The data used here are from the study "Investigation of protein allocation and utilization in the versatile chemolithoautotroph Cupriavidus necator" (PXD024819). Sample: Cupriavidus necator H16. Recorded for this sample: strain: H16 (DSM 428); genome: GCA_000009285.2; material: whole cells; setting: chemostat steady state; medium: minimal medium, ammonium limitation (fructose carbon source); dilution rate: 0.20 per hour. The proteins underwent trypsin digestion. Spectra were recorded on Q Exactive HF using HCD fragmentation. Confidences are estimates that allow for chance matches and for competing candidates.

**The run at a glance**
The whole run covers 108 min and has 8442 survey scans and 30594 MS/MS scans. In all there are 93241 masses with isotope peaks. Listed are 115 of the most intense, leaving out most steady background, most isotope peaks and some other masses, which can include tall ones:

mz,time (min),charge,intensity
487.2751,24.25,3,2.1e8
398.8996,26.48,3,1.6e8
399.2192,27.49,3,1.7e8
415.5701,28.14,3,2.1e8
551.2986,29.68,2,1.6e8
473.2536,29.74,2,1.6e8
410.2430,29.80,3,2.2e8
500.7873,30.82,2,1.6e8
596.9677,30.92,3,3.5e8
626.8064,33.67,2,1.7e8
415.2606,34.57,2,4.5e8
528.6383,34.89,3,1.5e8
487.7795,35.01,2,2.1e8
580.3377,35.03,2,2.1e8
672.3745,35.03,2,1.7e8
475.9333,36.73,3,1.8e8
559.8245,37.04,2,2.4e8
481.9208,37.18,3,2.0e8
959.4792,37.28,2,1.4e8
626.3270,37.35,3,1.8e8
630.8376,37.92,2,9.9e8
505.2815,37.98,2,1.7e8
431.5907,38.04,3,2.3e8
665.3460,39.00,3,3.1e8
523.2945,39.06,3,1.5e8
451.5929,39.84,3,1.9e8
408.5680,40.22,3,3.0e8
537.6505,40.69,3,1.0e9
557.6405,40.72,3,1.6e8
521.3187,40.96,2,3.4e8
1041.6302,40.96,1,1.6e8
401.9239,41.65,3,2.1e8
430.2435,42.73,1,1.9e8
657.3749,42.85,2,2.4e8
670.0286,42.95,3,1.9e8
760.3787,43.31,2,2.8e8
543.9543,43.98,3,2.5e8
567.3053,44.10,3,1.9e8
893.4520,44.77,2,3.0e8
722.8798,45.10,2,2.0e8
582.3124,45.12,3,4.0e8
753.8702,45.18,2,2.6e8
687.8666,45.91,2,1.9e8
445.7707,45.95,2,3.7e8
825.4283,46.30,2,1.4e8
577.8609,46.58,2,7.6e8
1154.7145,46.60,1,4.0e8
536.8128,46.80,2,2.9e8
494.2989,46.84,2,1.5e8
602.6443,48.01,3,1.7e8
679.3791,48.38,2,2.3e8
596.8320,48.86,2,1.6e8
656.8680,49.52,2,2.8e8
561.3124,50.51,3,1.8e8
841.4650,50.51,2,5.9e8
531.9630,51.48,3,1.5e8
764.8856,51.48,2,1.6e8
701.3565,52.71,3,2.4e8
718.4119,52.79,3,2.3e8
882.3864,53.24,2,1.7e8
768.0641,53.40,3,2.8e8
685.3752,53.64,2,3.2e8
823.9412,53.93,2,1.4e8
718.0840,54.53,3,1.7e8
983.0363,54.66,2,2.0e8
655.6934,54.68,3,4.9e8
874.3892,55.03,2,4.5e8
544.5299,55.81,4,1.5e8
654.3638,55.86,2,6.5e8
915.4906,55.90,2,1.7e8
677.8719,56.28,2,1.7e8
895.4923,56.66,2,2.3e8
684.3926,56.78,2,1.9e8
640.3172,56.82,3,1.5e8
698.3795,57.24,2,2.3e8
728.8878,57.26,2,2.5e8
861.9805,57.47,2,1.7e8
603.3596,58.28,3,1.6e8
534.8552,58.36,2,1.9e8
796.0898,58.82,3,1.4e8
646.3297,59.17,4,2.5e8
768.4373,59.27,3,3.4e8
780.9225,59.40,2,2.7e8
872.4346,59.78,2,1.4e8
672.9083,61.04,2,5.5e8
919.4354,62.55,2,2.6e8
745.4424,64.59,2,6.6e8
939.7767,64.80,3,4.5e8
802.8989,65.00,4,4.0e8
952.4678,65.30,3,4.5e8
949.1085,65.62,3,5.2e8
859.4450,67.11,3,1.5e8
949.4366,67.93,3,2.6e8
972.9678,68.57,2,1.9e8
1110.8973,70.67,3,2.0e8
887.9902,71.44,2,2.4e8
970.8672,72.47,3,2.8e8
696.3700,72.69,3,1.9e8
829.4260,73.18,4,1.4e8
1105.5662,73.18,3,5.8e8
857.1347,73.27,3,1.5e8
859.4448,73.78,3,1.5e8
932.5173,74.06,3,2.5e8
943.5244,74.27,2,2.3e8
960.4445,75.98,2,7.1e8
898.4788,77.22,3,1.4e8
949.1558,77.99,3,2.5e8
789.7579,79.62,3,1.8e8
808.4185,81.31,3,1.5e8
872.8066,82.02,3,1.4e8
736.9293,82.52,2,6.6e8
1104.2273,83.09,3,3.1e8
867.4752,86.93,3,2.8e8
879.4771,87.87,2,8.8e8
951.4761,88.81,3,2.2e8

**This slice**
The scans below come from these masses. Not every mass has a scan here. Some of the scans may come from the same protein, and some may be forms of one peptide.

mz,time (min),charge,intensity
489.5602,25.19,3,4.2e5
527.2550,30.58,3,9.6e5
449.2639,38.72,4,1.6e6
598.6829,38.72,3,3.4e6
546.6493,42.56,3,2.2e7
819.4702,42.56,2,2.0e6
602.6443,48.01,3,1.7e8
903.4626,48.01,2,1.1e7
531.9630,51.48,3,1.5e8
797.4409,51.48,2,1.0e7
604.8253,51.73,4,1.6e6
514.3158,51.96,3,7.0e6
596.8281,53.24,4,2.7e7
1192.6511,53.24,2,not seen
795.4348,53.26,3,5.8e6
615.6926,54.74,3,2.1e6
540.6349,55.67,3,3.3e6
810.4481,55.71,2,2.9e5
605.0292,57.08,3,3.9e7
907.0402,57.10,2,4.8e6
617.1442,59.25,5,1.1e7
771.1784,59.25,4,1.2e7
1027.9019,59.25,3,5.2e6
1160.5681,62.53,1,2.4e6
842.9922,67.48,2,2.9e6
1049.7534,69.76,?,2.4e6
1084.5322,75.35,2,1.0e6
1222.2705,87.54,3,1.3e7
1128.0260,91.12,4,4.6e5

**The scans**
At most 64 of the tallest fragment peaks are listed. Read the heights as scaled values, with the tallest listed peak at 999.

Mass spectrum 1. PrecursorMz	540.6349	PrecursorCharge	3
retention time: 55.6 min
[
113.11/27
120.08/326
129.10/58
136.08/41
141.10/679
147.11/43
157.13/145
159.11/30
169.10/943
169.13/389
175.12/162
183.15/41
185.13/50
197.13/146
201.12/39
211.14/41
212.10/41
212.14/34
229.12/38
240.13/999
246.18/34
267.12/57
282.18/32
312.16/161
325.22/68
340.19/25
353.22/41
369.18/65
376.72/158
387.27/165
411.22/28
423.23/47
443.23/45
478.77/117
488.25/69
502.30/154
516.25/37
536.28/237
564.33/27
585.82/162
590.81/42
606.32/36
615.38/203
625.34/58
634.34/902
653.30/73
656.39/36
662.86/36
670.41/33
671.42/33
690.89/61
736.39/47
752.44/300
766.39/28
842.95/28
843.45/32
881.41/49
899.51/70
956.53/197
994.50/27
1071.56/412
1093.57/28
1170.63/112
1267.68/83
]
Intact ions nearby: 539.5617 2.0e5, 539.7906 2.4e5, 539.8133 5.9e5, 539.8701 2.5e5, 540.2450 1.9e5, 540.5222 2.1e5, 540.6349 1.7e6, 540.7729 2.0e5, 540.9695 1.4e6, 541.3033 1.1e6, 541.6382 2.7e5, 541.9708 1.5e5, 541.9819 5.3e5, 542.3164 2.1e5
Potential peptides: {"[+26.0157]-AAALPVDGFHIDLVR": "85%"}
Protein: 5-methyltetrahydropteroyltriglutamate--homocysteine methyltransferase (metE, Q0K0V6)
Fragment matches:
ion	m/z
imm F	120.08
a2	141.10
internal-AL-CO	157.13
b2	169.10
internal-PV-CO	169.13
y1	175.12
internal-LP-CO	183.15
internal-AL	185.13
internal-PV	197.13
internal-ID-CO	201.12
internal-LP	211.14
a3	212.14
internal-ID	229.12
b3	240.13
internal-ALP	282.18
internal-PVD	312.16
a4	325.22
b4	353.22
internal-PVDG	369.18
y6++	376.72
y3	387.27
y8++	478.77
y4	502.30
internal-PVDGF	516.25
y9++	536.28
y10++	585.82
y5	615.38
y11-H2O++	625.34
y11++	634.34
internal-PVDGFH	653.30
y12++	690.89
y6	752.44
y7	899.51
y8	956.53
y9	1071.56
y10	1170.63
y11	1267.68

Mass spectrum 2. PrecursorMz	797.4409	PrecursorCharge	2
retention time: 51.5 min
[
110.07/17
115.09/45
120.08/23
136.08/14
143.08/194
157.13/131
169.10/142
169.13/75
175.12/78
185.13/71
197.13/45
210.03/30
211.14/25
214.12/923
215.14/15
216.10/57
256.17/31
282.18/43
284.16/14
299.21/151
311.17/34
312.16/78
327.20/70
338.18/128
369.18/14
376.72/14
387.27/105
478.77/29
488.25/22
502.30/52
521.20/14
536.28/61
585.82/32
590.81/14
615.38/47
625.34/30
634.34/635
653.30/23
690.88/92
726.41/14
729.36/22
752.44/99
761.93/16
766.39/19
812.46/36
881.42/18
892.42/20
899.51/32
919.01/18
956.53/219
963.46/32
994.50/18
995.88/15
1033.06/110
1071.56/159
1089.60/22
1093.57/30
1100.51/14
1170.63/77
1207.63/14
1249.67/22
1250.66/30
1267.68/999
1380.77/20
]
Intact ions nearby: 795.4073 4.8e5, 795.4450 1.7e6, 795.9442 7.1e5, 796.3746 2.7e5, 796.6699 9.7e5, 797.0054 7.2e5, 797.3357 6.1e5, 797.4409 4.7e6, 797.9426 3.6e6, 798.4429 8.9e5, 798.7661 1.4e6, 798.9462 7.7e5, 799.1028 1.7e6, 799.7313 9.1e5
Against scan 1, the neutral mass is about 26.02 Da lighter. Shared peaks include scan 1's y8++, y9, y9++, y10, y10++, y11, y11++ and y12++. Shifted by that mass: that scan's b2 to 143.08, b3 to 214.12, b4 to 327.20.
Potential peptides: {"AAALPVDGFHIDLVR": "99%"}
Protein: 5-methyltetrahydropteroyltriglutamate--homocysteine methyltransferase (metE, Q0K0V6)
Fragment matches:
ion	m/z
imm H	110.07
a2	115.09
imm F	120.08
b2	143.08
internal-AL-CO	157.13
internal-PV-CO	169.13
y1	175.12
internal-AL	185.13
internal-PV	197.13
internal-LP	211.14
b3	214.12
internal-AAL	256.17
internal-ALP	282.18
a4	299.21
internal-PVD	312.16
b4	327.20
internal-PVDG	369.18
y3	387.27
y8++	478.77
y4	502.30
y9++	536.28
y10++	585.82
y5	615.38
y11-H2O++	625.34
y11++	634.34
internal-PVDGFH	653.30
y12++	690.88
y13++	726.41
y6	752.44
y7	899.51
y8	956.53
y9	1071.56
y10	1170.63
y11-H2O	1249.67
y11-NH3	1250.66
y11	1267.68
y12	1380.77

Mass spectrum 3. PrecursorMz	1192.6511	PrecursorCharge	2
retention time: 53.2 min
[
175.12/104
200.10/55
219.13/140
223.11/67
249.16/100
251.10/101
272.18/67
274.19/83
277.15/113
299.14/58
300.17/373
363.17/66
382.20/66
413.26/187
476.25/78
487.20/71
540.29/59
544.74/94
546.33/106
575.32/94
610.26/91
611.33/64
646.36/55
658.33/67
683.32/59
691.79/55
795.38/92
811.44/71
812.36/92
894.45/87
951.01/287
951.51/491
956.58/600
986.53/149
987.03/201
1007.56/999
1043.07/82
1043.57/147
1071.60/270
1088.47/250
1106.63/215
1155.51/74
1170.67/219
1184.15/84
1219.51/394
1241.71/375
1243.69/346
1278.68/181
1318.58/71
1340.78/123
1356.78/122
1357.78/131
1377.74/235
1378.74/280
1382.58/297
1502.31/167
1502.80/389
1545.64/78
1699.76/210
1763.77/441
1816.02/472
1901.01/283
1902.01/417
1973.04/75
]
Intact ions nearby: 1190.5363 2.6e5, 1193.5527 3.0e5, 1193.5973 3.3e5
Potential peptides: {"LWLAPSC[+57.0215]SLLHVPVSLAHEVR": "99%"}
Protein: 5-methyltetrahydropteroyltriglutamate--homocysteine methyltransferase (metE, Q0K0V6)
Fragment matches:
ion	m/z
y1	175.12
a2	272.18
y2	274.19
b2	300.17
b3	413.26
y4	540.29
y5	611.33
internal-PSC[+57.0215]SLL	658.33
y7	811.44
y17++	951.01
y17++ isotope	951.51
y18++	986.53
y18++ isotope	987.03
y9	1007.56
y19++	1043.07
y19++ isotope	1043.57
y10	1106.63
y11	1243.69
y12	1356.78
y12 isotope	1357.78
b12	1377.74
b12 isotope	1378.74
y17	1901.01
y17 isotope	1902.01

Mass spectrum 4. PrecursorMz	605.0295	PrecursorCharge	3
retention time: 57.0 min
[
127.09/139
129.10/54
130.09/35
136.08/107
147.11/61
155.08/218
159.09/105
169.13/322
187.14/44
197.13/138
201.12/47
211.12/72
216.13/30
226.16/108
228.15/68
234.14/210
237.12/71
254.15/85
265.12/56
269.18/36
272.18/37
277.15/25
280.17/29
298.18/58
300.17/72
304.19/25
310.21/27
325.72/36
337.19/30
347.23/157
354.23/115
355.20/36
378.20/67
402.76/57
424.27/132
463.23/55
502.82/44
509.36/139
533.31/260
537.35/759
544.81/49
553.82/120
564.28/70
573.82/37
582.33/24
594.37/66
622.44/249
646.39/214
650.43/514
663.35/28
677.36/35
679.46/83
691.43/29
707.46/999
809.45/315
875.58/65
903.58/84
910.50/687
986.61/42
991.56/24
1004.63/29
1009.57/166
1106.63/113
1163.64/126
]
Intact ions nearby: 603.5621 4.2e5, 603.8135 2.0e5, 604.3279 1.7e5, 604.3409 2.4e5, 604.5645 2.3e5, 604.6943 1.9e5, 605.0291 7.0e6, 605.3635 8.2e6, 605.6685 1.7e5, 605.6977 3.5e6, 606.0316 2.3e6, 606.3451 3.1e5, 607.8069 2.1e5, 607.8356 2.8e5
Potential peptides: {"ARPVLIGPVTYLWLSK": "99%"}
Protein: 5-methyltetrahydropteroyltriglutamate--homocysteine methyltransferase (metE, Q0K0V6)
Fragment matches:
ion	m/z
internal-GP-CO	127.09
y1-H2O	129.10
y1-NH3	130.09
imm Y	136.08
y1	147.11
internal-GP	155.08
imm W	159.09
internal-PV-CO	169.13
internal-PV	197.13
internal-VT	201.12
b2-NH3	211.12
y2-H2O	216.13
b2	228.15
y2	234.14
internal-TY-CO	237.12
internal-GPV	254.15
internal-TY	265.12
b5++	269.18
internal-LW-CO	272.18
internal-YL	277.15
internal-PVT-H2O	280.17
internal-PVT	298.18
internal-LW	300.17
internal-PVL	310.21
b6++	325.72
y3	347.23
b7++	354.23
internal-GPVT	355.20
internal-TYL	378.20
b8++	402.76
b4	424.27
internal-YLW	463.23
b10++	502.82
a5	509.36
y4	533.31
b5	537.35
y9-H2O++	544.81
y9++	553.82
internal-TYLW	564.28
y10++	582.33
a6	622.44
y5	646.39
b6	650.43
a7	679.46
b7	707.46
y6	809.45
a9	875.58
b9	903.58
y7	910.50
b10-H2O	986.61
y8-H2O	991.56
b10	1004.63
y8	1009.57
y9	1106.63
y10	1163.64

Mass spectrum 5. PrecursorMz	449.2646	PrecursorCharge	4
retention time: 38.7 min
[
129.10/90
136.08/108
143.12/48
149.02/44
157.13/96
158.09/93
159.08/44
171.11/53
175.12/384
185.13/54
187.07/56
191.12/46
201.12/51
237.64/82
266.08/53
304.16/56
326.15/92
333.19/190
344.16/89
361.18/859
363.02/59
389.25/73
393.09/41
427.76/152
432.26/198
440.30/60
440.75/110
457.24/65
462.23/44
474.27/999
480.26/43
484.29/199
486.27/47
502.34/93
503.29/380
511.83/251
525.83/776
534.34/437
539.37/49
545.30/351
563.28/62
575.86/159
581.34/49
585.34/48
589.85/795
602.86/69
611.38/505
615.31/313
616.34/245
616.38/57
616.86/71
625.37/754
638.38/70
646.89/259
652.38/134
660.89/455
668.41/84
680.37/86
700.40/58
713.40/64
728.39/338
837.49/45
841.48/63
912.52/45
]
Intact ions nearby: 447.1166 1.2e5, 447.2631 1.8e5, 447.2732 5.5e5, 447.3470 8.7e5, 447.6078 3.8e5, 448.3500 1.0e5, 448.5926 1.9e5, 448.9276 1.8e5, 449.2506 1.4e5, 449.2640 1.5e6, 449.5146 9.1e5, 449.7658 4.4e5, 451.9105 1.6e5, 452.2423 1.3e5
Potential peptides: {"RVLDTLRPVQAALGER": "99%"}
Protein: 5-methyltetrahydropteroyltriglutamate--homocysteine methyltransferase (metE, Q0K0V6)
Fragment matches:
ion	m/z
internal-LG-CO	143.12
internal-AL-CO	157.13
y1-NH3	158.09
internal-GE-CO	159.08
internal-LG	171.11
y1	175.12
internal-AL	185.13
internal-GE	187.07
y4++	237.64
y2	304.16
y3-NH3	344.16
y3	361.18
b7++	427.76
y4-NH3	457.24
y4	474.27
b4	484.29
internal-DTLR	486.27
b9++	525.83
y5	545.30
b10-NH3++	581.34
b5	585.34
b10++	589.85
y6	616.34
b11-NH3++	616.86
b11++	625.37
b12-NH3++	652.38
b12++	660.89
b7-NH3	837.49

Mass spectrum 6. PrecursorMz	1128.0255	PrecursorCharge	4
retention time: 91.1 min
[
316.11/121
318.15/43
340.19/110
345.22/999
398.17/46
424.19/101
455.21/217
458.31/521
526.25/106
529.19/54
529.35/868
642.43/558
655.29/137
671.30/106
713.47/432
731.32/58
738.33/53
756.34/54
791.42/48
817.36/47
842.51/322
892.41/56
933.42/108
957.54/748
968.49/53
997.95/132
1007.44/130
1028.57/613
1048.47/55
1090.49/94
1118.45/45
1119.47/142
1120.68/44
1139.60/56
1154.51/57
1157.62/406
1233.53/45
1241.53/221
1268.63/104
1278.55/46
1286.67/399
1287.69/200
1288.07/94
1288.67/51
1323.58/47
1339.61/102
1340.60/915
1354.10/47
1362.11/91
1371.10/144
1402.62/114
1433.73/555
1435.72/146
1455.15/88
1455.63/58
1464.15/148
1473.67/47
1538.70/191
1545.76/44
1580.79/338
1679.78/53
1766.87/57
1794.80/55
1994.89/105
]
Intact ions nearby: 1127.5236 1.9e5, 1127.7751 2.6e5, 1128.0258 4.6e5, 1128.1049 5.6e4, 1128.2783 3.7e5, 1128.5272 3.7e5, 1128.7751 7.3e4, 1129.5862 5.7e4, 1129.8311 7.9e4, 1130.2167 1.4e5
Potential peptides: {"WFDTN[+0.9840]YHYLVPELDAETTFDGGPAWFFEEADEALALGLR as its M+2 isotope": "90%"}
Protein: 5-methyltetrahydropteroyltriglutamate--homocysteine methyltransferase (metE, Q0K0V6)
Fragment matches:
ion	m/z
internal-DAE	316.11
internal-PEL	340.19
y3	345.22
internal-FFE	424.19
internal-PELD	455.21
y4	458.31
internal-PELDA	526.25
y5	529.35
y6	642.43
internal-PELDAE	655.29
y7	713.47
y8	842.51
b15++	933.42
y9	957.54
b16++	997.95
y10	1028.57
b17++	1048.47
y11-H2O	1139.60
y11	1157.62
b9	1241.53
b22-NH3++	1278.55
y12	1286.67
b10-NH3	1323.58
b10	1340.60
b24-H2O++	1362.11
b24++	1371.10
y13	1433.73
b25-H2O++	1455.15
b25-NH3++	1455.63
b25++	1464.15
y14	1580.79
b13	1679.78
y15	1766.87
b14	1794.80
b16	1994.89

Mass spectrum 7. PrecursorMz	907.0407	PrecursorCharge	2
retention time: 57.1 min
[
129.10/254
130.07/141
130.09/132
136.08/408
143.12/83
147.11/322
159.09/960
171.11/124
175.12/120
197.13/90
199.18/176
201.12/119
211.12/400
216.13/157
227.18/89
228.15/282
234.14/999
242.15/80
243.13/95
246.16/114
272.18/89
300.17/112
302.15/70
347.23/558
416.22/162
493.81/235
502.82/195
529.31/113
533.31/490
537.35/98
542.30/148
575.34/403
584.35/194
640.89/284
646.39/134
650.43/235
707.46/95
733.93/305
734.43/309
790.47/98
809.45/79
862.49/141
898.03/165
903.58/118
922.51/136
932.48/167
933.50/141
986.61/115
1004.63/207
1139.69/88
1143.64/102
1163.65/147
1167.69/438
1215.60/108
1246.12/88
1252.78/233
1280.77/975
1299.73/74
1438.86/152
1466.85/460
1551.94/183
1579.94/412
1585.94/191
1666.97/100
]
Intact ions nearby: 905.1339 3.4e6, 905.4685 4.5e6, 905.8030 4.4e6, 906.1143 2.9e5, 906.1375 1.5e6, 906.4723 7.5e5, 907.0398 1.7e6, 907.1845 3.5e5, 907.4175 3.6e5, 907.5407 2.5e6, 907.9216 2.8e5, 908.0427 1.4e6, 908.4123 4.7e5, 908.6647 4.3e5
Same neutral mass as scan 4, at another charge and at about the same time. The peaks in common include that scan's b10++, y1, y2, y3, y4, y5, y6 and y10.
Potential peptides: {"ARPVLIGPVTYLWLSK": "99%"}
Protein: 5-methyltetrahydropteroyltriglutamate--homocysteine methyltransferase (metE, Q0K0V6)
Fragment matches:
ion	m/z
y1-H2O	129.10
y1-NH3	130.09
imm Y	136.08
internal-IG-CO	143.12
y1	147.11
imm W	159.09
internal-IG	171.11
internal-PV	197.13
internal-LI-CO	199.18
internal-VT	201.12
b2-NH3	211.12
y2-H2O	216.13
internal-LI	227.18
b2	228.15
y2	234.14
internal-LW-CO	272.18
internal-LW	300.17
y3	347.23
b10-H2O++	493.81
b10++	502.82
y4	533.31
b5	537.35
b11-H2O++	575.34
b11++	584.35
b12++	640.89
y5	646.39
b6	650.43
b7	707.46
b13++	733.93
b13++ isotope	734.43
b14++	790.47
y6	809.45
precursor-H2O++	898.03
b9	903.58
b10-H2O	986.61
b10	1004.63
a11	1139.69
y10	1163.65
b11	1167.69
a12	1252.78
b12	1280.77
a13	1438.86
b13	1466.85
a14	1551.94
b14	1579.94
y14	1585.94
b15	1666.97

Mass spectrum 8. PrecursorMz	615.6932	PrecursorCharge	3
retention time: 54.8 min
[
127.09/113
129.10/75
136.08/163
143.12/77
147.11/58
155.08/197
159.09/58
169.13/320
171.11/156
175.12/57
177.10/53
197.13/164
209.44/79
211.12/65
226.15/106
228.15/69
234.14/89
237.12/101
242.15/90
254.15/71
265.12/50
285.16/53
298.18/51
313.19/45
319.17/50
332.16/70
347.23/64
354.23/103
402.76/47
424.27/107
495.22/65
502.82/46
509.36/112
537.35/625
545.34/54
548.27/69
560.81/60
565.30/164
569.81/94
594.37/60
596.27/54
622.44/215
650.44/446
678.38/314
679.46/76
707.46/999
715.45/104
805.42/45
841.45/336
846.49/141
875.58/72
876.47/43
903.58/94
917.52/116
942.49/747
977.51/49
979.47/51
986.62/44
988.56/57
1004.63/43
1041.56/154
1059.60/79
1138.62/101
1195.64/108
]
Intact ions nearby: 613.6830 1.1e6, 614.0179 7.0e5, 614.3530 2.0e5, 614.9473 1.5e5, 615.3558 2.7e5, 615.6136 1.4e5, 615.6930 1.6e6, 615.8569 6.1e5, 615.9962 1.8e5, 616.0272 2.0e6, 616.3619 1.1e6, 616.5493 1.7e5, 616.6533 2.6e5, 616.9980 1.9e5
Compared with scan 7, this peptide measures about 31.99 Da heavier. Recurring here: that scan's b6, b7, b9, b10, b10++, y1, y2 and y3. Shifted by that mass: that scan's y4 to 565.30, y5 to 678.38, y6 to 841.45, y10 to 1195.64.
Potential peptides: {"ARPVLIGPVTYLW[+31.9898]LSK": "90%"}
Protein: 5-methyltetrahydropteroyltriglutamate--homocysteine methyltransferase (metE, Q0K0V6)
Fragment matches:
ion	m/z
internal-GP-CO	127.09
y1-H2O	129.10
imm Y	136.08
internal-IG-CO	143.12
y1	147.11
internal-GP	155.08
imm W	159.09
internal-PV-CO	169.13
internal-IG	171.11
internal-PV	197.13
b2-NH3	211.12
b2	228.15
y2	234.14
internal-TY-CO	237.12
internal-GPV	254.15
internal-TY	265.12
internal-PVT	298.18
internal-LW[+31.9898]	332.16
y3	347.23
b7++	354.23
b8++	402.76
b4	424.27
internal-YLW[+31.9898]	495.22
b10++	502.82
a5	509.36
b5	537.35
y4-NH3	548.27
y9-H2O++	560.81
y4	565.30
y9++	569.81
internal-TYLW[+31.9898]	596.27
a6	622.44
b6	650.44
y5	678.38
a7	679.46
b7	707.46
y6	841.45
a9	875.58
b9	903.58
y7	942.49
b10-H2O	986.62
b10	1004.63
y8	1041.56
y9	1138.62
y10	1195.64

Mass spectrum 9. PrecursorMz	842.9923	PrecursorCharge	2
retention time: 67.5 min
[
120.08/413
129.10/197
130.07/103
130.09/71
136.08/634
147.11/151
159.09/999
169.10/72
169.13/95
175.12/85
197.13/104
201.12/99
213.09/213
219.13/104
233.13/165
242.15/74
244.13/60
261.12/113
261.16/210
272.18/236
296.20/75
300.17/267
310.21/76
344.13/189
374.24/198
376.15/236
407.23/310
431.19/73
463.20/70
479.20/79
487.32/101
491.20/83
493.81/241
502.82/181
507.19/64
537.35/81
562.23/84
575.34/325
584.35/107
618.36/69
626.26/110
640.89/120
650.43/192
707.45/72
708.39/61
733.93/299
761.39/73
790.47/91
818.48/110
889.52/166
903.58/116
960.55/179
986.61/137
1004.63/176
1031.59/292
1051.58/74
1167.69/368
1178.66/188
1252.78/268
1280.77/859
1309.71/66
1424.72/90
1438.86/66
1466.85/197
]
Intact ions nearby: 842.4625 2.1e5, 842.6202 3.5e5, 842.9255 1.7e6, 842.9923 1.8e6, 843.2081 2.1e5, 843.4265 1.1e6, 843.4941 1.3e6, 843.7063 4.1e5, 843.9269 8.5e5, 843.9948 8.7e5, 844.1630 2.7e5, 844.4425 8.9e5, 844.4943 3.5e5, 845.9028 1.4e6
Against scan 4, the neutral mass is about 128.10 Da lighter. Recurring here: that scan's b5, b6, b7, b9, b10 and b10++. Shifted by that mass: scan 4's y3 to 219.13 (y2 here).
Potential peptides: {"ARPVLIGPVTYLWLS": "99%"}
Protein: 5-methyltetrahydropteroyltriglutamate--homocysteine methyltransferase (metE, Q0K0V6)
Fragment matches:
ion	m/z
imm Y	136.08
imm W	159.09
internal-PV-CO	169.13
internal-PV	197.13
y2-H2O	201.12
y2	219.13
internal-LW-CO	272.18
internal-LW	300.17
internal-PVL	310.21
b10-H2O++	493.81
b10++	502.82
b5	537.35
b11-H2O++	575.34
b11++	584.35
b12++	640.89
b6	650.43
b7	707.45
b13++	733.93
b14++	790.47
b9	903.58
b10-H2O	986.61
b10	1004.63
b11	1167.69
a12	1252.78
b12	1280.77
a13	1438.86
b13	1466.85

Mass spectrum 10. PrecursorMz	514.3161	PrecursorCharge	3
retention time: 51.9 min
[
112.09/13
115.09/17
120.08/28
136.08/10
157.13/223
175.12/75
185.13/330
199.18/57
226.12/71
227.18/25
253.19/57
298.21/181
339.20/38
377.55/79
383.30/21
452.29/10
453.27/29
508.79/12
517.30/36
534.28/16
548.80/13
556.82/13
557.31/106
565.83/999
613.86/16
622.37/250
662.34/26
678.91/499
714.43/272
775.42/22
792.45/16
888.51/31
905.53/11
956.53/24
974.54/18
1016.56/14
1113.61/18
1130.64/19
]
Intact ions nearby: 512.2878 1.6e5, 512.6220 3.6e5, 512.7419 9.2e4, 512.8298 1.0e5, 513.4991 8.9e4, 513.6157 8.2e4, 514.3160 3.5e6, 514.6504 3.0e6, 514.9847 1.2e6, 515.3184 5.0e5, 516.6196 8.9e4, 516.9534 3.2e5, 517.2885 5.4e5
Potential peptides: {"LALLPQLLQGYRR": "99%"}
Protein: 5-methyltetrahydropteroyltriglutamate--homocysteine methyltransferase (metE, Q0K0V6)
Fragment matches:
ion	m/z
imm R-NH3	112.09
imm Y	136.08
a2	157.13
y1	175.12
b2	185.13
internal-LL-CO	199.18
internal-PQ	226.12
internal-LL	227.18
b3	298.21
internal-LPQ	339.20
internal-LLPQ	452.29
y7++	453.27
y8-NH3++	508.79
y8++	517.30
y4-NH3	534.28
y9-NH3++	557.31
y9++	565.83
y10-NH3++	613.86
y10++	622.37
y5-NH3	662.34
y11++	678.91
y12++	714.43
y6-NH3	775.42
y6	792.45
y7-NH3	888.51
y7	905.53
y8-NH3	1016.56
y9-NH3	1113.61
y9	1130.64

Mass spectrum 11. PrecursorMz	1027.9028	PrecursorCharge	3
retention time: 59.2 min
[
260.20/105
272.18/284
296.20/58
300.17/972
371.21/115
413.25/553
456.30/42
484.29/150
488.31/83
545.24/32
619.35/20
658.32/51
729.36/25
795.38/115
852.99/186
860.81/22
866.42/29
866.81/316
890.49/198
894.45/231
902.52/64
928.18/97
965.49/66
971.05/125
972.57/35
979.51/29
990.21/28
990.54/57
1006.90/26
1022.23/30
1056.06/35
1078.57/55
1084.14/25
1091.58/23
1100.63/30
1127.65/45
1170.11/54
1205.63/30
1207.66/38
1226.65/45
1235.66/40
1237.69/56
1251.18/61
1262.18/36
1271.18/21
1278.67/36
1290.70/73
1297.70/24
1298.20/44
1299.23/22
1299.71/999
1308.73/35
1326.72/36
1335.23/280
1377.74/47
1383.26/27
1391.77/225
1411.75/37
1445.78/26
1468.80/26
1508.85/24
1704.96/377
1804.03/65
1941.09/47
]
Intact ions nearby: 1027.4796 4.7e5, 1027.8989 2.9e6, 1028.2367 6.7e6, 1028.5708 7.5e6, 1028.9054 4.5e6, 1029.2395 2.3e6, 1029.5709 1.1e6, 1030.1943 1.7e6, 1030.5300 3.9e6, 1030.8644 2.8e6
Against scan 3, the neutral mass is about 697.40 Da heavier. Shared peaks include scan 3's b2, b3 and b12. Shifted by that mass: that scan's y4 to 1237.69 (y10 here), y5 to 1308.73 (y11 here), y7 to 1508.85 (y13 here), y9 to 1704.96 (y15 here), y10 to 1804.03 (y16 here).
Potential peptides: {"LWLAPSC[+57.0215]SLLHVPVSLAHEVRLDVELK": "99%"}
Protein: 5-methyltetrahydropteroyltriglutamate--homocysteine methyltransferase (metE, Q0K0V6)
Fragment matches:
ion	m/z
y2	260.20
a2	272.18
internal-VPV	296.20
b2	300.17
internal-WLA	371.21
b3	413.25
a4	456.30
b4	484.29
y4	488.31
internal-PSC[+57.0215]SL	545.24
y10++	619.35
internal-PSC[+57.0215]SLL	658.32
y15++	852.99
y24+++	890.49
y16++	902.52
y25+++	928.18
y17++	971.05
y26+++	990.21
y26+++ isotope	990.54
precursor-NH3+++	1022.23
b19++	1056.06
y19++	1084.14
y9	1100.63
y20++	1127.65
y21++	1207.66
y10	1237.69
y22++	1251.18
b11	1278.67
b23++	1297.70
b23++ isotope	1298.20
y23++	1299.71
y11	1308.73
y24-NH3++	1326.72
y24++	1335.23
b12	1377.74
y25-NH3++	1383.26
y25++	1391.77
b25++	1411.75
y13	1508.85
y15	1704.96
y16	1804.03
y17	1941.09

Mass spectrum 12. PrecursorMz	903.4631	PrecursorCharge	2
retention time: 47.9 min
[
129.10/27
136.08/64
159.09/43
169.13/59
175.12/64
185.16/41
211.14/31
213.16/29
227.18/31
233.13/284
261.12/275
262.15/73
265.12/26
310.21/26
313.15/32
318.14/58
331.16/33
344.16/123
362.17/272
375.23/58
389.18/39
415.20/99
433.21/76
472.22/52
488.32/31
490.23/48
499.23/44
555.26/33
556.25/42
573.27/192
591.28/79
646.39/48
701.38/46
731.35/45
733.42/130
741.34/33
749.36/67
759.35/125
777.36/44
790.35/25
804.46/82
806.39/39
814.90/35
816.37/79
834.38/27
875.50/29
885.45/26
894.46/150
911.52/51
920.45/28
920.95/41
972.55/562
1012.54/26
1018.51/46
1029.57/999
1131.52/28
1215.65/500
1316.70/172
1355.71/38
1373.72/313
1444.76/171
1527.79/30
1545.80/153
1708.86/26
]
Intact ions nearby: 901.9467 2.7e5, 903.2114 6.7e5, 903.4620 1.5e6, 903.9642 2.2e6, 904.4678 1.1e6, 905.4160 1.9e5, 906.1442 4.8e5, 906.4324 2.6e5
Potential peptides: {"PYTAGTWGPAASSALLSR": "90%"}
Protein: Glucose-6-phosphate 1-dehydrogenase (zwf2, Q0K136)
Fragment matches:
ion	m/z
imm Y	136.08
imm W	159.09
y1	175.12
internal-LL	227.18
a2	233.13
b2	261.12
y2	262.15
internal-YT	265.12
internal-TAGT	331.16
b3-H2O	344.16
b3	362.17
y3	375.23
b4-H2O	415.20
b4	433.21
b5-H2O	472.22
y4	488.32
b5	490.23
b6-H2O	573.27
b6	591.28
y6	646.39
y7	733.42
a7	749.36
b7-H2O	759.35
b7	777.36
y8	804.46
a8	806.39
b8-H2O	816.37
b8	834.38
y9	875.50
precursor-H2O++	894.46
y10	972.55
y11-NH3	1012.54
y11	1029.57
y12	1215.65
y13	1316.70
y14-H2O	1355.71
y14	1373.72
y15	1444.76
y16-H2O	1527.79
y16	1545.80
y17	1708.86

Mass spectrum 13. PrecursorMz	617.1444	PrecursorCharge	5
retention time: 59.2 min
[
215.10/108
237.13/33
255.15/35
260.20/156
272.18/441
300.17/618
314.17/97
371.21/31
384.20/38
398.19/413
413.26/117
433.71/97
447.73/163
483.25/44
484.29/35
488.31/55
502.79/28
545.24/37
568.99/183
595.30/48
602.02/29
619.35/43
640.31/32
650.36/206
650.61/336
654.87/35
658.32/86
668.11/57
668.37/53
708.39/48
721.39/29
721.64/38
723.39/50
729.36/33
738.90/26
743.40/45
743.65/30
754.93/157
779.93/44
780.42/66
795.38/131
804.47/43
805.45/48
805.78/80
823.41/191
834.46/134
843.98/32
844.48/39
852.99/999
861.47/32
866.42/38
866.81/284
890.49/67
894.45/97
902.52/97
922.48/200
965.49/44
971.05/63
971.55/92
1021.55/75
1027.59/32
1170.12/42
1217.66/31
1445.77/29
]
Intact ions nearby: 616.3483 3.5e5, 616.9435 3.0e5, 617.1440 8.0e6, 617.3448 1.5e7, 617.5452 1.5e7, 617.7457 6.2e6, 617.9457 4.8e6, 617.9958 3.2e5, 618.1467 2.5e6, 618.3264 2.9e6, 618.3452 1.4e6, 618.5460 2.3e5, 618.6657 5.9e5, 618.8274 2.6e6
Same neutral mass as scan 11, in a different charge state and at about the same time. Recurring here: scan 11's b4, y2, y4, y10++, y15++, y16++, y17++ and y24+++.
Potential peptides: {"LWLAPSC[+57.0215]SLLHVPVSLAHEVRLDVELK": "99%"}
Protein: 5-methyltetrahydropteroyltriglutamate--homocysteine methyltransferase (metE, Q0K0V6)
Fragment matches:
ion	m/z
internal-DV	215.10
internal-HV	237.13
y2	260.20
a2	272.18
b2	300.17
internal-WLA	371.21
b3	413.26
b4	484.29
y4	488.31
internal-PSC[+57.0215]SL	545.24
y15+++	568.99
y16+++	602.02
y10++	619.35
y11++	654.87
internal-PSC[+57.0215]SLL	658.32
y13++	754.93
y14++	804.47
y21+++	805.45
y21+++ isotope	805.78
y22+++	834.46
y15-H2O++	843.98
y15-NH3++	844.48
y15++	852.99
y23+++	866.81
y24+++	890.49
y16++	902.52
y17++	971.05
y17++ isotope	971.55
y18++	1027.59

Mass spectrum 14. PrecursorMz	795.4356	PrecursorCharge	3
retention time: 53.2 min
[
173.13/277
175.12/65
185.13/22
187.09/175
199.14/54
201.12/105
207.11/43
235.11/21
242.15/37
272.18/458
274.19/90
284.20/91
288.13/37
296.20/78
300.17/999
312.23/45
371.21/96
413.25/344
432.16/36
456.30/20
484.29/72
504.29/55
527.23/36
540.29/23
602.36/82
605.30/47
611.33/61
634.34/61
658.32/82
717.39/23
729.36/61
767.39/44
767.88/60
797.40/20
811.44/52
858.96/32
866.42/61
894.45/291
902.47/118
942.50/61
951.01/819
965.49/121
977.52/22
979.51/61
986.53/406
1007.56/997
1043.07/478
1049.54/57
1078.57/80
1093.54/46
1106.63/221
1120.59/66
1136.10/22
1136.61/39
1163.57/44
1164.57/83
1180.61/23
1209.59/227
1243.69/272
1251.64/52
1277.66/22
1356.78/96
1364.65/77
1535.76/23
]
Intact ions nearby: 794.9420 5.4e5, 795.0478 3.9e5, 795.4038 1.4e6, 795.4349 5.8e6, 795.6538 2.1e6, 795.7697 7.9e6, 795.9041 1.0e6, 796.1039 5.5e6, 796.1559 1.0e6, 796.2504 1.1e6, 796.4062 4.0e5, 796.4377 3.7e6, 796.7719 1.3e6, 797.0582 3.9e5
The same neutral mass as scan 3, at another charge and at about the same time. The peaks in common include scan 3's y7, y9, y10, y11, y12, y17++, y18++ and y19++.
Potential peptides: {"LWLAPSC[+57.0215]SLLHVPVSLAHEVR": "99%"}
Protein: 5-methyltetrahydropteroyltriglutamate--homocysteine methyltransferase (metE, Q0K0V6)
Fragment matches:
ion	m/z
internal-SL-CO	173.13
y1	175.12
internal-LA	185.13
internal-SL	201.12
a2	272.18
y2	274.19
internal-VPV	296.20
b2	300.17
internal-WLA	371.21
b3	413.25
internal-PSC[+57.0215]S	432.16
a4	456.30
b4	484.29
y9++	504.29
y4	540.29
y5	611.33
internal-PSC[+57.0215]SLL	658.32
y7	811.44
y15++	858.96
y16++	902.47
y17-NH3++	942.50
y17++	951.01
y18-H2O++	977.52
y18++	986.53
y9	1007.56
y19++	1043.07
y10	1106.63
y20++	1136.10
y20++ isotope	1136.61
y11	1243.69
y12	1356.78

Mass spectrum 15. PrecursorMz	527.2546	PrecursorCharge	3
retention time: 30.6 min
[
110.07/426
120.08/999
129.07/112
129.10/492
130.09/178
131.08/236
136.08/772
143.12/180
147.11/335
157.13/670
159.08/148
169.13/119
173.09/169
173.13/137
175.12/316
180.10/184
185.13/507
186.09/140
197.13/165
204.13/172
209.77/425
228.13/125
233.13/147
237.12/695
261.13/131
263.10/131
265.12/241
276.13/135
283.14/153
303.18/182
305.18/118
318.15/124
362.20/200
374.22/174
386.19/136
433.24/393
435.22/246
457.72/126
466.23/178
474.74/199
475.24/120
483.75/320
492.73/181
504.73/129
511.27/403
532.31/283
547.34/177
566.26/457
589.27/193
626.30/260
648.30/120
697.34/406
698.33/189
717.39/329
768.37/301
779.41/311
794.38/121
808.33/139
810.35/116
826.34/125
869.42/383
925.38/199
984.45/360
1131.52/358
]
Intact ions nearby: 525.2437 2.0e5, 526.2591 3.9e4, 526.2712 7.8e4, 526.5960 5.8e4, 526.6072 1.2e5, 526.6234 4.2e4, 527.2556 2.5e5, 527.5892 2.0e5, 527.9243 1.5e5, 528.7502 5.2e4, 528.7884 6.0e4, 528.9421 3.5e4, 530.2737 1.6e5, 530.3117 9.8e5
Potential peptides: {"LATYFDTAADHAQR": "99%"}
Protein: 5-methyltetrahydropteroyltriglutamate--homocysteine methyltransferase (metE, Q0K0V6)
Fragment matches:
ion	m/z
imm H	110.07
imm F	120.08
imm Y	136.08
a2	157.13
internal-AT	173.09
y1	175.12
b2	185.13
internal-TY-CO	237.12
internal-FD	263.10
internal-TY	265.12
y2	303.18
y3	374.22
y8++	435.22
y9++	492.73
y4	511.27
y10++	566.26
y5	626.30
y6	697.34
y7	768.37
b7-H2O	794.38
y8	869.42
y9	984.45
y10	1131.52

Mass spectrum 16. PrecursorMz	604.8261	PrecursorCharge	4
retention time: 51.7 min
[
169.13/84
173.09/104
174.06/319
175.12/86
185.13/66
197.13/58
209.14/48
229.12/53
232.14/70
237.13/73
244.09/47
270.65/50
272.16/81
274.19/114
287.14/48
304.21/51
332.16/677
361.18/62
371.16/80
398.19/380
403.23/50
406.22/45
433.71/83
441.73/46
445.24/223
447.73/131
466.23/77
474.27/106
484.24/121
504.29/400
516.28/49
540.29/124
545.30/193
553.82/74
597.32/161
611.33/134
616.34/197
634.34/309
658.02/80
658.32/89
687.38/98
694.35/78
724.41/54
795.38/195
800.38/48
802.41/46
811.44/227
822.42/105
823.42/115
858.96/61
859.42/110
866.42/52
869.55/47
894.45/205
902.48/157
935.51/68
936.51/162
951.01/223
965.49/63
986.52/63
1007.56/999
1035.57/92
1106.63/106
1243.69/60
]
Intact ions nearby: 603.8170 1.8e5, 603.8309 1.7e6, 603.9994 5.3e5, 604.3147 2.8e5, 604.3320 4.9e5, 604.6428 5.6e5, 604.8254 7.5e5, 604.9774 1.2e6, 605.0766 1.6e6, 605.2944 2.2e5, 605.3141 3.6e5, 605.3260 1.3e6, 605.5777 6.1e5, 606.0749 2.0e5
Against scan 3, the neutral mass is about 31.99 Da heavier. Shared peaks include that scan's y4, y5, y7, y9, y10, y11, y17++ and y18++. Shifted by that mass: scan 3's b2 to 332.16, b3 to 445.24.
Potential peptides: {"LW[+31.9898]LAPSC[+57.0215]SLLHVPVSLAHEVR": "90%"}
Protein: 5-methyltetrahydropteroyltriglutamate--homocysteine methyltransferase (metE, Q0K0V6)
Fragment matches:
ion	m/z
internal-VP-CO	169.13
y1	175.12
internal-LA	185.13
internal-VP	197.13
internal-HV-CO	209.14
internal-EV	229.12
internal-HV	237.13
y4++	270.65
internal-SLA	272.16
y2	274.19
b2	332.16
y3	403.23
y7++	406.22
b3	445.24
y9++	504.29
b4	516.28
y4	540.29
y10-NH3++	545.30
y10++	553.82
y5	611.33
y17+++	634.34
y18+++	658.02
internal-PSC[+57.0215]SLL	658.32
y6	724.41
y7	811.44
y15++	858.96
y16++	902.48
y17++	951.01
y18++	986.52
y9	1007.56
y10	1106.63
y11	1243.69

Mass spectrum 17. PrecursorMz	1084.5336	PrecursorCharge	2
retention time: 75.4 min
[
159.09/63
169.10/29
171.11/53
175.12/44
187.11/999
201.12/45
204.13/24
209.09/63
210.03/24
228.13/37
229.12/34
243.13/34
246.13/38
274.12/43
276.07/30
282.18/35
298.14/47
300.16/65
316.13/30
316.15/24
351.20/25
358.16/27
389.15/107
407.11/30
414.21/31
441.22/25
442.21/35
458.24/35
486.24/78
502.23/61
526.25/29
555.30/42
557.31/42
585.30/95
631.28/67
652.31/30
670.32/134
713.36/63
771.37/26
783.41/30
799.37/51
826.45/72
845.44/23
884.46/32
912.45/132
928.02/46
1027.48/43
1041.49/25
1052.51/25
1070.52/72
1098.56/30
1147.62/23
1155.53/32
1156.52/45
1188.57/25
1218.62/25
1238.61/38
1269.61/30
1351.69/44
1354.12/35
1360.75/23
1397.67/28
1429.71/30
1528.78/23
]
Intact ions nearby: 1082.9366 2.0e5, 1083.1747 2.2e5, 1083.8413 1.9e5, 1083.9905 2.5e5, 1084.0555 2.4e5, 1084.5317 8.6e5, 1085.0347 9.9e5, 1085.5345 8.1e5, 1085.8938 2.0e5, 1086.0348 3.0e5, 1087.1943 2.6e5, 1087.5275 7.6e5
Potential peptides: {"GIEWVQIDEPALC[+57.0215]LDLEPA": "99%"}
Protein: 5-methyltetrahydropteroyltriglutamate--homocysteine methyltransferase (metE, Q0K0V6)
Fragment matches:
ion	m/z
imm W	159.09
y2-H2O	169.10
b2	171.11
y2	187.11
internal-ID-CO	201.12
internal-VQ	228.13
internal-ID	229.12
internal-IE	243.13
internal-LC[+57.0215]-CO	246.13
internal-LC[+57.0215]	274.12
internal-PAL	282.18
y3-H2O	298.14
b3	300.16
internal-EW	316.13
y3	316.15
internal-IDE	358.16
internal-C[+57.0215]LD	389.15
internal-WVQ	414.21
internal-PALC[+57.0215]	442.21
a4	458.24
b4	486.24
internal-LC[+57.0215]LD	502.23
y5-H2O	526.25
internal-PALC[+57.0215]L	555.30
a5	557.31
b5	585.30
internal-PALC[+57.0215]LD	670.32
b6	713.36
y7-H2O	799.37
b7	826.45
y8-H2O	912.45
b9-H2O	1052.51
b9	1070.52
y10	1098.56
b11	1238.61
b12	1351.69

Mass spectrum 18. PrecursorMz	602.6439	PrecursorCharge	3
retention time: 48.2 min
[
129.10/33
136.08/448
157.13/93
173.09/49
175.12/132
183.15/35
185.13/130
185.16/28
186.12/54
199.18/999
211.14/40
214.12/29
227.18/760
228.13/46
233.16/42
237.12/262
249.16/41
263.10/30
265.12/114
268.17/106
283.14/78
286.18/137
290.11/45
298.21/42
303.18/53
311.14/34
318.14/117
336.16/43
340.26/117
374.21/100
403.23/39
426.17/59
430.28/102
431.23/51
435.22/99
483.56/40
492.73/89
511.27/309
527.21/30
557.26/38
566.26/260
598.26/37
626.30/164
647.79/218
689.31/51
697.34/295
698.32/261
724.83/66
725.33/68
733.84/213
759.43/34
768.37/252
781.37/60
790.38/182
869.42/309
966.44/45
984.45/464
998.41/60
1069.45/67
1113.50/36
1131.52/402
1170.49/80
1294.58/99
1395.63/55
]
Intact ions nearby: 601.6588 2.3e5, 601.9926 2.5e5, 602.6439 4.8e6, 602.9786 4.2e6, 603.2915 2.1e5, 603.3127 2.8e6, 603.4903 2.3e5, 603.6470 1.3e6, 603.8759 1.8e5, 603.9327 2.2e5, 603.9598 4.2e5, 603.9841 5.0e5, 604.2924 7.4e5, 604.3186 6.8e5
Compared with scan 15, this peptide measures about 226.17 Da heavier. Recurring here: scan 15's y6, y7, y8, y8++, y9, y9++, y10 and y10++.
Potential peptides: {"LLLATYFDTAADHAQR": "99%"}
Protein: 5-methyltetrahydropteroyltriglutamate--homocysteine methyltransferase (metE, Q0K0V6)
Fragment matches:
ion	m/z
imm Y	136.08
internal-LA-CO	157.13
internal-AT	173.09
y1	175.12
internal-LA	185.13
a2	199.18
b2	227.18
internal-TY-CO	237.12
internal-FD	263.10
internal-TY	265.12
internal-LAT-H2O	268.17
internal-YF-CO	283.14
internal-LAT	286.18
internal-LLA	298.21
y2	303.18
internal-YF	311.14
internal-ATY-H2O	318.14
internal-ATY	336.16
b3	340.26
y3	374.21
internal-YFD	426.17
y8++	435.22
y9++	492.73
y4	511.27
internal-TYFD	527.21
y10-H2O++	557.26
y10++	566.26
y5	626.30
y11++	647.79
y12-H2O++	689.31
y6	697.34
y12++	698.32
y13-H2O++	724.83
y13-H2O++ isotope	725.33
y13++	733.84
y7	768.37
y14-H2O++	781.37
y14++	790.38
y8	869.42
y9-H2O	966.44
y9	984.45
y10-H2O	1113.50
y10	1131.52
y11	1294.58
y12	1395.63

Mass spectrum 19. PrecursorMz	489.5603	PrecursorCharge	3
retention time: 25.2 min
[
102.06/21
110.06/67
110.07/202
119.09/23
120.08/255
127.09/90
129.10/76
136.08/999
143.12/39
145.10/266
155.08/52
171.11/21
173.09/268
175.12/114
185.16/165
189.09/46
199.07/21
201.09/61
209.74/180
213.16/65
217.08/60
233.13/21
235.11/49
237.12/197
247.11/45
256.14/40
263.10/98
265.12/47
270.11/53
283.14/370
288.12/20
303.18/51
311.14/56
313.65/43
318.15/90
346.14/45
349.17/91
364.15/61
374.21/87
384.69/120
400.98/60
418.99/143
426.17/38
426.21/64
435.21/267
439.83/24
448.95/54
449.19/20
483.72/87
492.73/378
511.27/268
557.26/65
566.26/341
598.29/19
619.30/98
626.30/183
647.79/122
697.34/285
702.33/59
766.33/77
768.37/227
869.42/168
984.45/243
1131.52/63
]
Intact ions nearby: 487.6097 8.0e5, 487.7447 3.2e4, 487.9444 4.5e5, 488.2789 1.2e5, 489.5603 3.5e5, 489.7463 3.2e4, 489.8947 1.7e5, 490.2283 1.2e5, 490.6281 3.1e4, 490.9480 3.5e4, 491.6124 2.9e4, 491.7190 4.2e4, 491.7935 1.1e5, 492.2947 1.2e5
Against scan 15, the neutral mass is about 113.08 Da lighter. Shared peaks include scan 15's y6, y7, y8, y8++, y9, y9++, y10 and y10++.
Potential peptides: {"ATYFDTAADHAQR": "99%"}
Protein: 5-methyltetrahydropteroyltriglutamate--homocysteine methyltransferase (metE, Q0K0V6)
Fragment matches:
ion	m/z
imm H	110.07
imm F	120.08
imm Y	136.08
a2	145.10
b2-H2O	155.08
b2	173.09
y1	175.12
internal-DT-CO	189.09
internal-DT-H2O	199.07
internal-DT	217.08
internal-FD-CO	235.11
internal-TY-CO	237.12
internal-TY-H2O	247.11
y4++	256.14
internal-FD	263.10
internal-TY	265.12
internal-DTA-H2O	270.11
internal-YF-CO	283.14
internal-DTA	288.12
y2	303.18
internal-YF	311.14
y5++	313.65
b3-H2O	318.15
internal-FDT-H2O	346.14
y6++	349.17
internal-FDT	364.15
y3	374.21
y7++	384.69
internal-YFD	426.17
y8-H2O++	426.21
y8++	435.21
y9-H2O++	483.72
y9++	492.73
y4	511.27
y10-H2O++	557.26
y10++	566.26
y5	626.30
y11++	647.79
y6	697.34
y7	768.37
y8	869.42
y9	984.45
y10	1131.52

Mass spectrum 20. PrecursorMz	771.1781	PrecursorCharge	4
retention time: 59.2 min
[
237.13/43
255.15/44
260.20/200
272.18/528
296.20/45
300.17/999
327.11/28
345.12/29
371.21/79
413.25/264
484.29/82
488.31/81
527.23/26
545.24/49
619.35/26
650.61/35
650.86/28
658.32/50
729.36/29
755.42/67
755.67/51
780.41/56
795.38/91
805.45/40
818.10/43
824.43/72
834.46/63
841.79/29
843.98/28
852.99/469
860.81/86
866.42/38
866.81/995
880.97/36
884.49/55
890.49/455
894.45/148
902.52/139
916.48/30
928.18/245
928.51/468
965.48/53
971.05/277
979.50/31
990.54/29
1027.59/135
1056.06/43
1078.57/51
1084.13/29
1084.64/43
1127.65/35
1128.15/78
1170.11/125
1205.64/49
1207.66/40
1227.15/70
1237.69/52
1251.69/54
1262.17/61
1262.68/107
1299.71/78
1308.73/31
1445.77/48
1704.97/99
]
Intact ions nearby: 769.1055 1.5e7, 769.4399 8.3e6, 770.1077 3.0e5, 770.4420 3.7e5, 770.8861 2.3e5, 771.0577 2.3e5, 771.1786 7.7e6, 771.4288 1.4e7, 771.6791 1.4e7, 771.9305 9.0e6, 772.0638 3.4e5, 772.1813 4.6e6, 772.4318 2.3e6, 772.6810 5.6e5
Same neutral mass as scan 13, at another charge and at about the same time. Recurring here: scan 13's y15++, y16++, y17++, y18++, y21+++, y22+++, y23+++ and y24+++.
Potential peptides: {"LWLAPSC[+57.0215]SLLHVPVSLAHEVRLDVELK": "99%"}
Protein: 5-methyltetrahydropteroyltriglutamate--homocysteine methyltransferase (metE, Q0K0V6)
Fragment matches:
ion	m/z
internal-HV	237.13
y2	260.20
a2	272.18
internal-VPV	296.20
b2	300.17
internal-PSC[+57.0215]-H2O	327.11
internal-PSC[+57.0215]	345.12
internal-WLA	371.21
b3	413.25
b4	484.29
y4	488.31
internal-PSC[+57.0215]SL	545.24
y10++	619.35
internal-PSC[+57.0215]SLL	658.32
y21+++	805.45
y22+++	834.46
y15-H2O++	843.98
y15++	852.99
y23+++	866.81
y24+++	890.49
y16++	902.52
y25+++	928.18
y25+++ isotope	928.51
y17++	971.05
y18++	1027.59
b19++	1056.06
y19++	1084.13
y19++ isotope	1084.64
y20++	1127.65
y20++ isotope	1128.15
y21++	1207.66
y10	1237.69
y23++	1299.71
y11	1308.73
y15	1704.97

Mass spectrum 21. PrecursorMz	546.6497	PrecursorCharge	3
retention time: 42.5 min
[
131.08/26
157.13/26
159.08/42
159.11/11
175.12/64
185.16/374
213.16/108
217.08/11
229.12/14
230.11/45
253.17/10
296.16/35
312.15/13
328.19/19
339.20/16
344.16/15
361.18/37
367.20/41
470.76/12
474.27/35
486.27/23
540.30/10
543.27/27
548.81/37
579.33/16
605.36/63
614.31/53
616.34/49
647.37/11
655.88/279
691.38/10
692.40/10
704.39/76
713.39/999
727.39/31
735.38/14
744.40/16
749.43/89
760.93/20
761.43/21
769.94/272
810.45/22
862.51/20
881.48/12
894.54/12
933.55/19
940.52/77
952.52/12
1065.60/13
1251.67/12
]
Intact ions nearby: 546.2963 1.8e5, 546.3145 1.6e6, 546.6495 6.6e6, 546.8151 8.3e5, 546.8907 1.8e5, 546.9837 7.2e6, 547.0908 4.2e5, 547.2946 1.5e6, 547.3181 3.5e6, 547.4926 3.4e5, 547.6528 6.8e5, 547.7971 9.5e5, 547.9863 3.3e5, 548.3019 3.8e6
Relative to scan 5, this peptide measures about 156.10 Da lighter. Recurring here: that scan's y1, y3, y4 and y6. Moved by the same mass: scan 5's b4 to 328.19 (b3 here).
Potential peptides: {"VLDTLRPVQAALGER": "99%"}
Protein: 5-methyltetrahydropteroyltriglutamate--homocysteine methyltransferase (metE, Q0K0V6)
Fragment matches:
ion	m/z
y1	175.12
a2	185.16
b2	213.16
internal-DT	217.08
internal-LD	229.12
b3	328.19
y3-NH3	344.16
y3	361.18
y9++	470.76
y4	474.27
internal-DTLR	486.27
y10-NH3++	540.30
y10++	548.81
y11++	605.36
y6	616.34
y12-NH3++	647.37
y12++	655.88
y13-H2O++	704.39
y13++	713.39
y7	744.40
y14-H2O++	760.93
y14-NH3++	761.43
y14++	769.94
b8	894.54
y9	940.52

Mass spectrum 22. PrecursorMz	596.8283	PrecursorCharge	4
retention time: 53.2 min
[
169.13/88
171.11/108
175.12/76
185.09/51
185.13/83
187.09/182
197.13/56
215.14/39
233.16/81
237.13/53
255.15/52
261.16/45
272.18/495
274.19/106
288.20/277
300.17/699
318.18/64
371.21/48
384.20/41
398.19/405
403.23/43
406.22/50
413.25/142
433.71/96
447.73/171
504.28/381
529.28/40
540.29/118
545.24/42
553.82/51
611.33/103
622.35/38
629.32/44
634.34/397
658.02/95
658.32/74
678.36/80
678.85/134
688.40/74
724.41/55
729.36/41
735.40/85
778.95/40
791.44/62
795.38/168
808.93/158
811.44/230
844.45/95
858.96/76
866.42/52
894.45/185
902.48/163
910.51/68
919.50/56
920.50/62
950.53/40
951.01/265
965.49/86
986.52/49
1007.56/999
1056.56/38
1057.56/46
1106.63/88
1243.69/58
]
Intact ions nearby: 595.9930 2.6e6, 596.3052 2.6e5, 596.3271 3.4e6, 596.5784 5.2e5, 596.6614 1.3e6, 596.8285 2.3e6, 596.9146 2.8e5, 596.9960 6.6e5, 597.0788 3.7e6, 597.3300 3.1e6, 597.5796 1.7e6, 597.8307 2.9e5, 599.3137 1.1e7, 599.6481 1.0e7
The same neutral mass as scan 14, in a different charge state and at about the same time. Shared peaks include scan 14's y9, y9++, y10, y11, y15++, y16++, y17++ and y18++.
Potential peptides: {"LWLAPSC[+57.0215]SLLHVPVSLAHEVR": "99%"}
Protein: 5-methyltetrahydropteroyltriglutamate--homocysteine methyltransferase (metE, Q0K0V6)
Fragment matches:
ion	m/z
internal-VP-CO	169.13
y1	175.12
internal-PS	185.09
internal-LA	185.13
internal-VP	197.13
internal-HV	237.13
a2	272.18
y2	274.19
b2	300.17
internal-WLA	371.21
y3	403.23
y7++	406.22
b3	413.25
y9++	504.28
y4	540.29
internal-PSC[+57.0215]SL	545.24
y10++	553.82
y5	611.33
y11++	622.35
y17+++	634.34
y18+++	658.02
internal-PSC[+57.0215]SLL	658.32
y6	724.41
y14++	778.95
y7	811.44
y15++	858.96
y16++	902.48
y8	910.51
y17++	951.01
y18++	986.52
y9	1007.56
y10	1106.63
y11	1243.69
Likely also present: VAFLVEAHQAGIFDIR/3 at m/z 595.99, with b2 171.11, y2 288.20, b3 318.18, y7 791.44, y8 919.50, y9 1056.56

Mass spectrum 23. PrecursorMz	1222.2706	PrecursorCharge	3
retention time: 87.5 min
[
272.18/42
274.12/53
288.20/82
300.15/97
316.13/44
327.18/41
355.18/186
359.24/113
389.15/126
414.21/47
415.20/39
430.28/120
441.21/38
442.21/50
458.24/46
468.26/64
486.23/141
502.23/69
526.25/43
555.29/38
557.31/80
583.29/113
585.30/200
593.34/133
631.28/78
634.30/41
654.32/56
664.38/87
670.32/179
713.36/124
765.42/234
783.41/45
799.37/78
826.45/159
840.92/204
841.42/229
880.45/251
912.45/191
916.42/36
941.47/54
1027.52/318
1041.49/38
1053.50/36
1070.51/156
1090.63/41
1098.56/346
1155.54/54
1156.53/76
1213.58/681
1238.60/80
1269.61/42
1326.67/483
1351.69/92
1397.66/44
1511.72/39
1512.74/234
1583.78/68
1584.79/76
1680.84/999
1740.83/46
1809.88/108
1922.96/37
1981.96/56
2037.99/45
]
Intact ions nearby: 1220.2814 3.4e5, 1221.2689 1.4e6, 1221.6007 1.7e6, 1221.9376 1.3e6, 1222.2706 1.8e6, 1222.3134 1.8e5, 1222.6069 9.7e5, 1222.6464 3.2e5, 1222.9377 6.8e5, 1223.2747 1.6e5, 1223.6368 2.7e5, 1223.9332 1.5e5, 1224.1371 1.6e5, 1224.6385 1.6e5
Potential peptides: {"GIEWVQIDEPALC[+57.0215]LDLEPAWLDAFDTAYAALR as its M+3 isotope": "99%"}
Protein: 5-methyltetrahydropteroyltriglutamate--homocysteine methyltransferase (metE, Q0K0V6)
Fragment matches:
ion	m/z
internal-LC[+57.0215]	274.12
y2	288.20
b3	300.15
internal-EW	316.13
internal-PAW	355.18
y3	359.24
internal-C[+57.0215]LD	389.15
internal-WVQ	414.21
internal-EWV	415.20
y4	430.28
internal-PALC[+57.0215]	442.21
a4	458.24
internal-PAWL	468.26
b4	486.23
internal-LC[+57.0215]LD	502.23
internal-PALC[+57.0215]L	555.29
a5	557.31
internal-PAWLD	583.29
b5	585.30
y5	593.34
internal-PAWLDA	654.32
y6	664.38
internal-PALC[+57.0215]LD	670.32
b6	713.36
y7	765.42
b7	826.45
y15++	840.92
y15++ isotope	841.42
y8	880.45
b8	941.47
y9	1027.52
b9	1070.51
y10	1098.56
y11	1213.58
b11	1238.60
y12	1326.67
b12	1351.69
b13	1511.72
y13	1512.74
y14	1583.78
y14 isotope	1584.79
y15	1680.84
y16	1809.88
y17	1922.96
b17	1981.96
y18	2037.99

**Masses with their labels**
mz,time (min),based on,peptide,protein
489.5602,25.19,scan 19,ATYFDTAADHAQR,metE
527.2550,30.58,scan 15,LATYFDTAADHAQR,metE
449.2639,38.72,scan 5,RVLDTLRPVQAALGER,metE
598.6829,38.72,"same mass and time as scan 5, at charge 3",RVLDTLRPVQAALGER,metE
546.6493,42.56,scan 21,VLDTLRPVQAALGER,metE
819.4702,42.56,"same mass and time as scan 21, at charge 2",VLDTLRPVQAALGER,metE
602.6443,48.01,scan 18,LLLATYFDTAADHAQR,metE
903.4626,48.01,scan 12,PYTAGTWGPAASSALLSR,zwf2
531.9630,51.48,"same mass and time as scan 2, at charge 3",AAALPVDGFHIDLVR,metE
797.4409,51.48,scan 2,AAALPVDGFHIDLVR,metE
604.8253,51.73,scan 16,LW[+31.9898]LAPSC[+57.0215]SLLHVPVSLAHEVR,metE
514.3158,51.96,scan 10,LALLPQLLQGYRR,metE
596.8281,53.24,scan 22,LWLAPSC[+57.0215]SLLHVPVSLAHEVR,metE
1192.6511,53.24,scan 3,LWLAPSC[+57.0215]SLLHVPVSLAHEVR,metE
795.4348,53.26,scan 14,LWLAPSC[+57.0215]SLLHVPVSLAHEVR,metE
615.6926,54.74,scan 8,ARPVLIGPVTYLW[+31.9898]LSK,metE
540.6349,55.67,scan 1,[+26.0157]-AAALPVDGFHIDLVR,metE
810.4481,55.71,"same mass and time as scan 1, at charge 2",[+26.0157]-AAALPVDGFHIDLVR,metE
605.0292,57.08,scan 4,ARPVLIGPVTYLWLSK,metE
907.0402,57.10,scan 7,ARPVLIGPVTYLWLSK,metE
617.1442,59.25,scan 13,LWLAPSC[+57.0215]SLLHVPVSLAHEVRLDVELK,metE
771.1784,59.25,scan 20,LWLAPSC[+57.0215]SLLHVPVSLAHEVRLDVELK,metE
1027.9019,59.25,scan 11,LWLAPSC[+57.0215]SLLHVPVSLAHEVRLDVELK,metE
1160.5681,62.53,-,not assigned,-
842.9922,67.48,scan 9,ARPVLIGPVTYLWLS,metE
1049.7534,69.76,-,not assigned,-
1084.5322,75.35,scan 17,GIEWVQIDEPALC[+57.0215]LDLEPA,metE
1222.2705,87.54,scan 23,GIEWVQIDEPALC[+57.0215]LDLEPAWLDAFDTAYAALR as its M+3 isotope,metE
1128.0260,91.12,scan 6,WFDTN[+0.9840]YHYLVPELDAETTFDGGPAWFFEEADEALALGLR as its M+2 isotope,metE

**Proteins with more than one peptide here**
- Scans 1, 2, 3, 4, 5, 6, 7, 8, 9, 10, 11, 13, 14, 15, 16, 17, 18, 19, 20, 21, 22 and 23: 14 peptides of 5-methyltetrahydropteroyltriglutamate--homocysteine methyltransferase (metE, Q0K0V6). These scans cover residues 113-167, 176-188, 197-228, 234-264 and 299-341 of its 792 residues.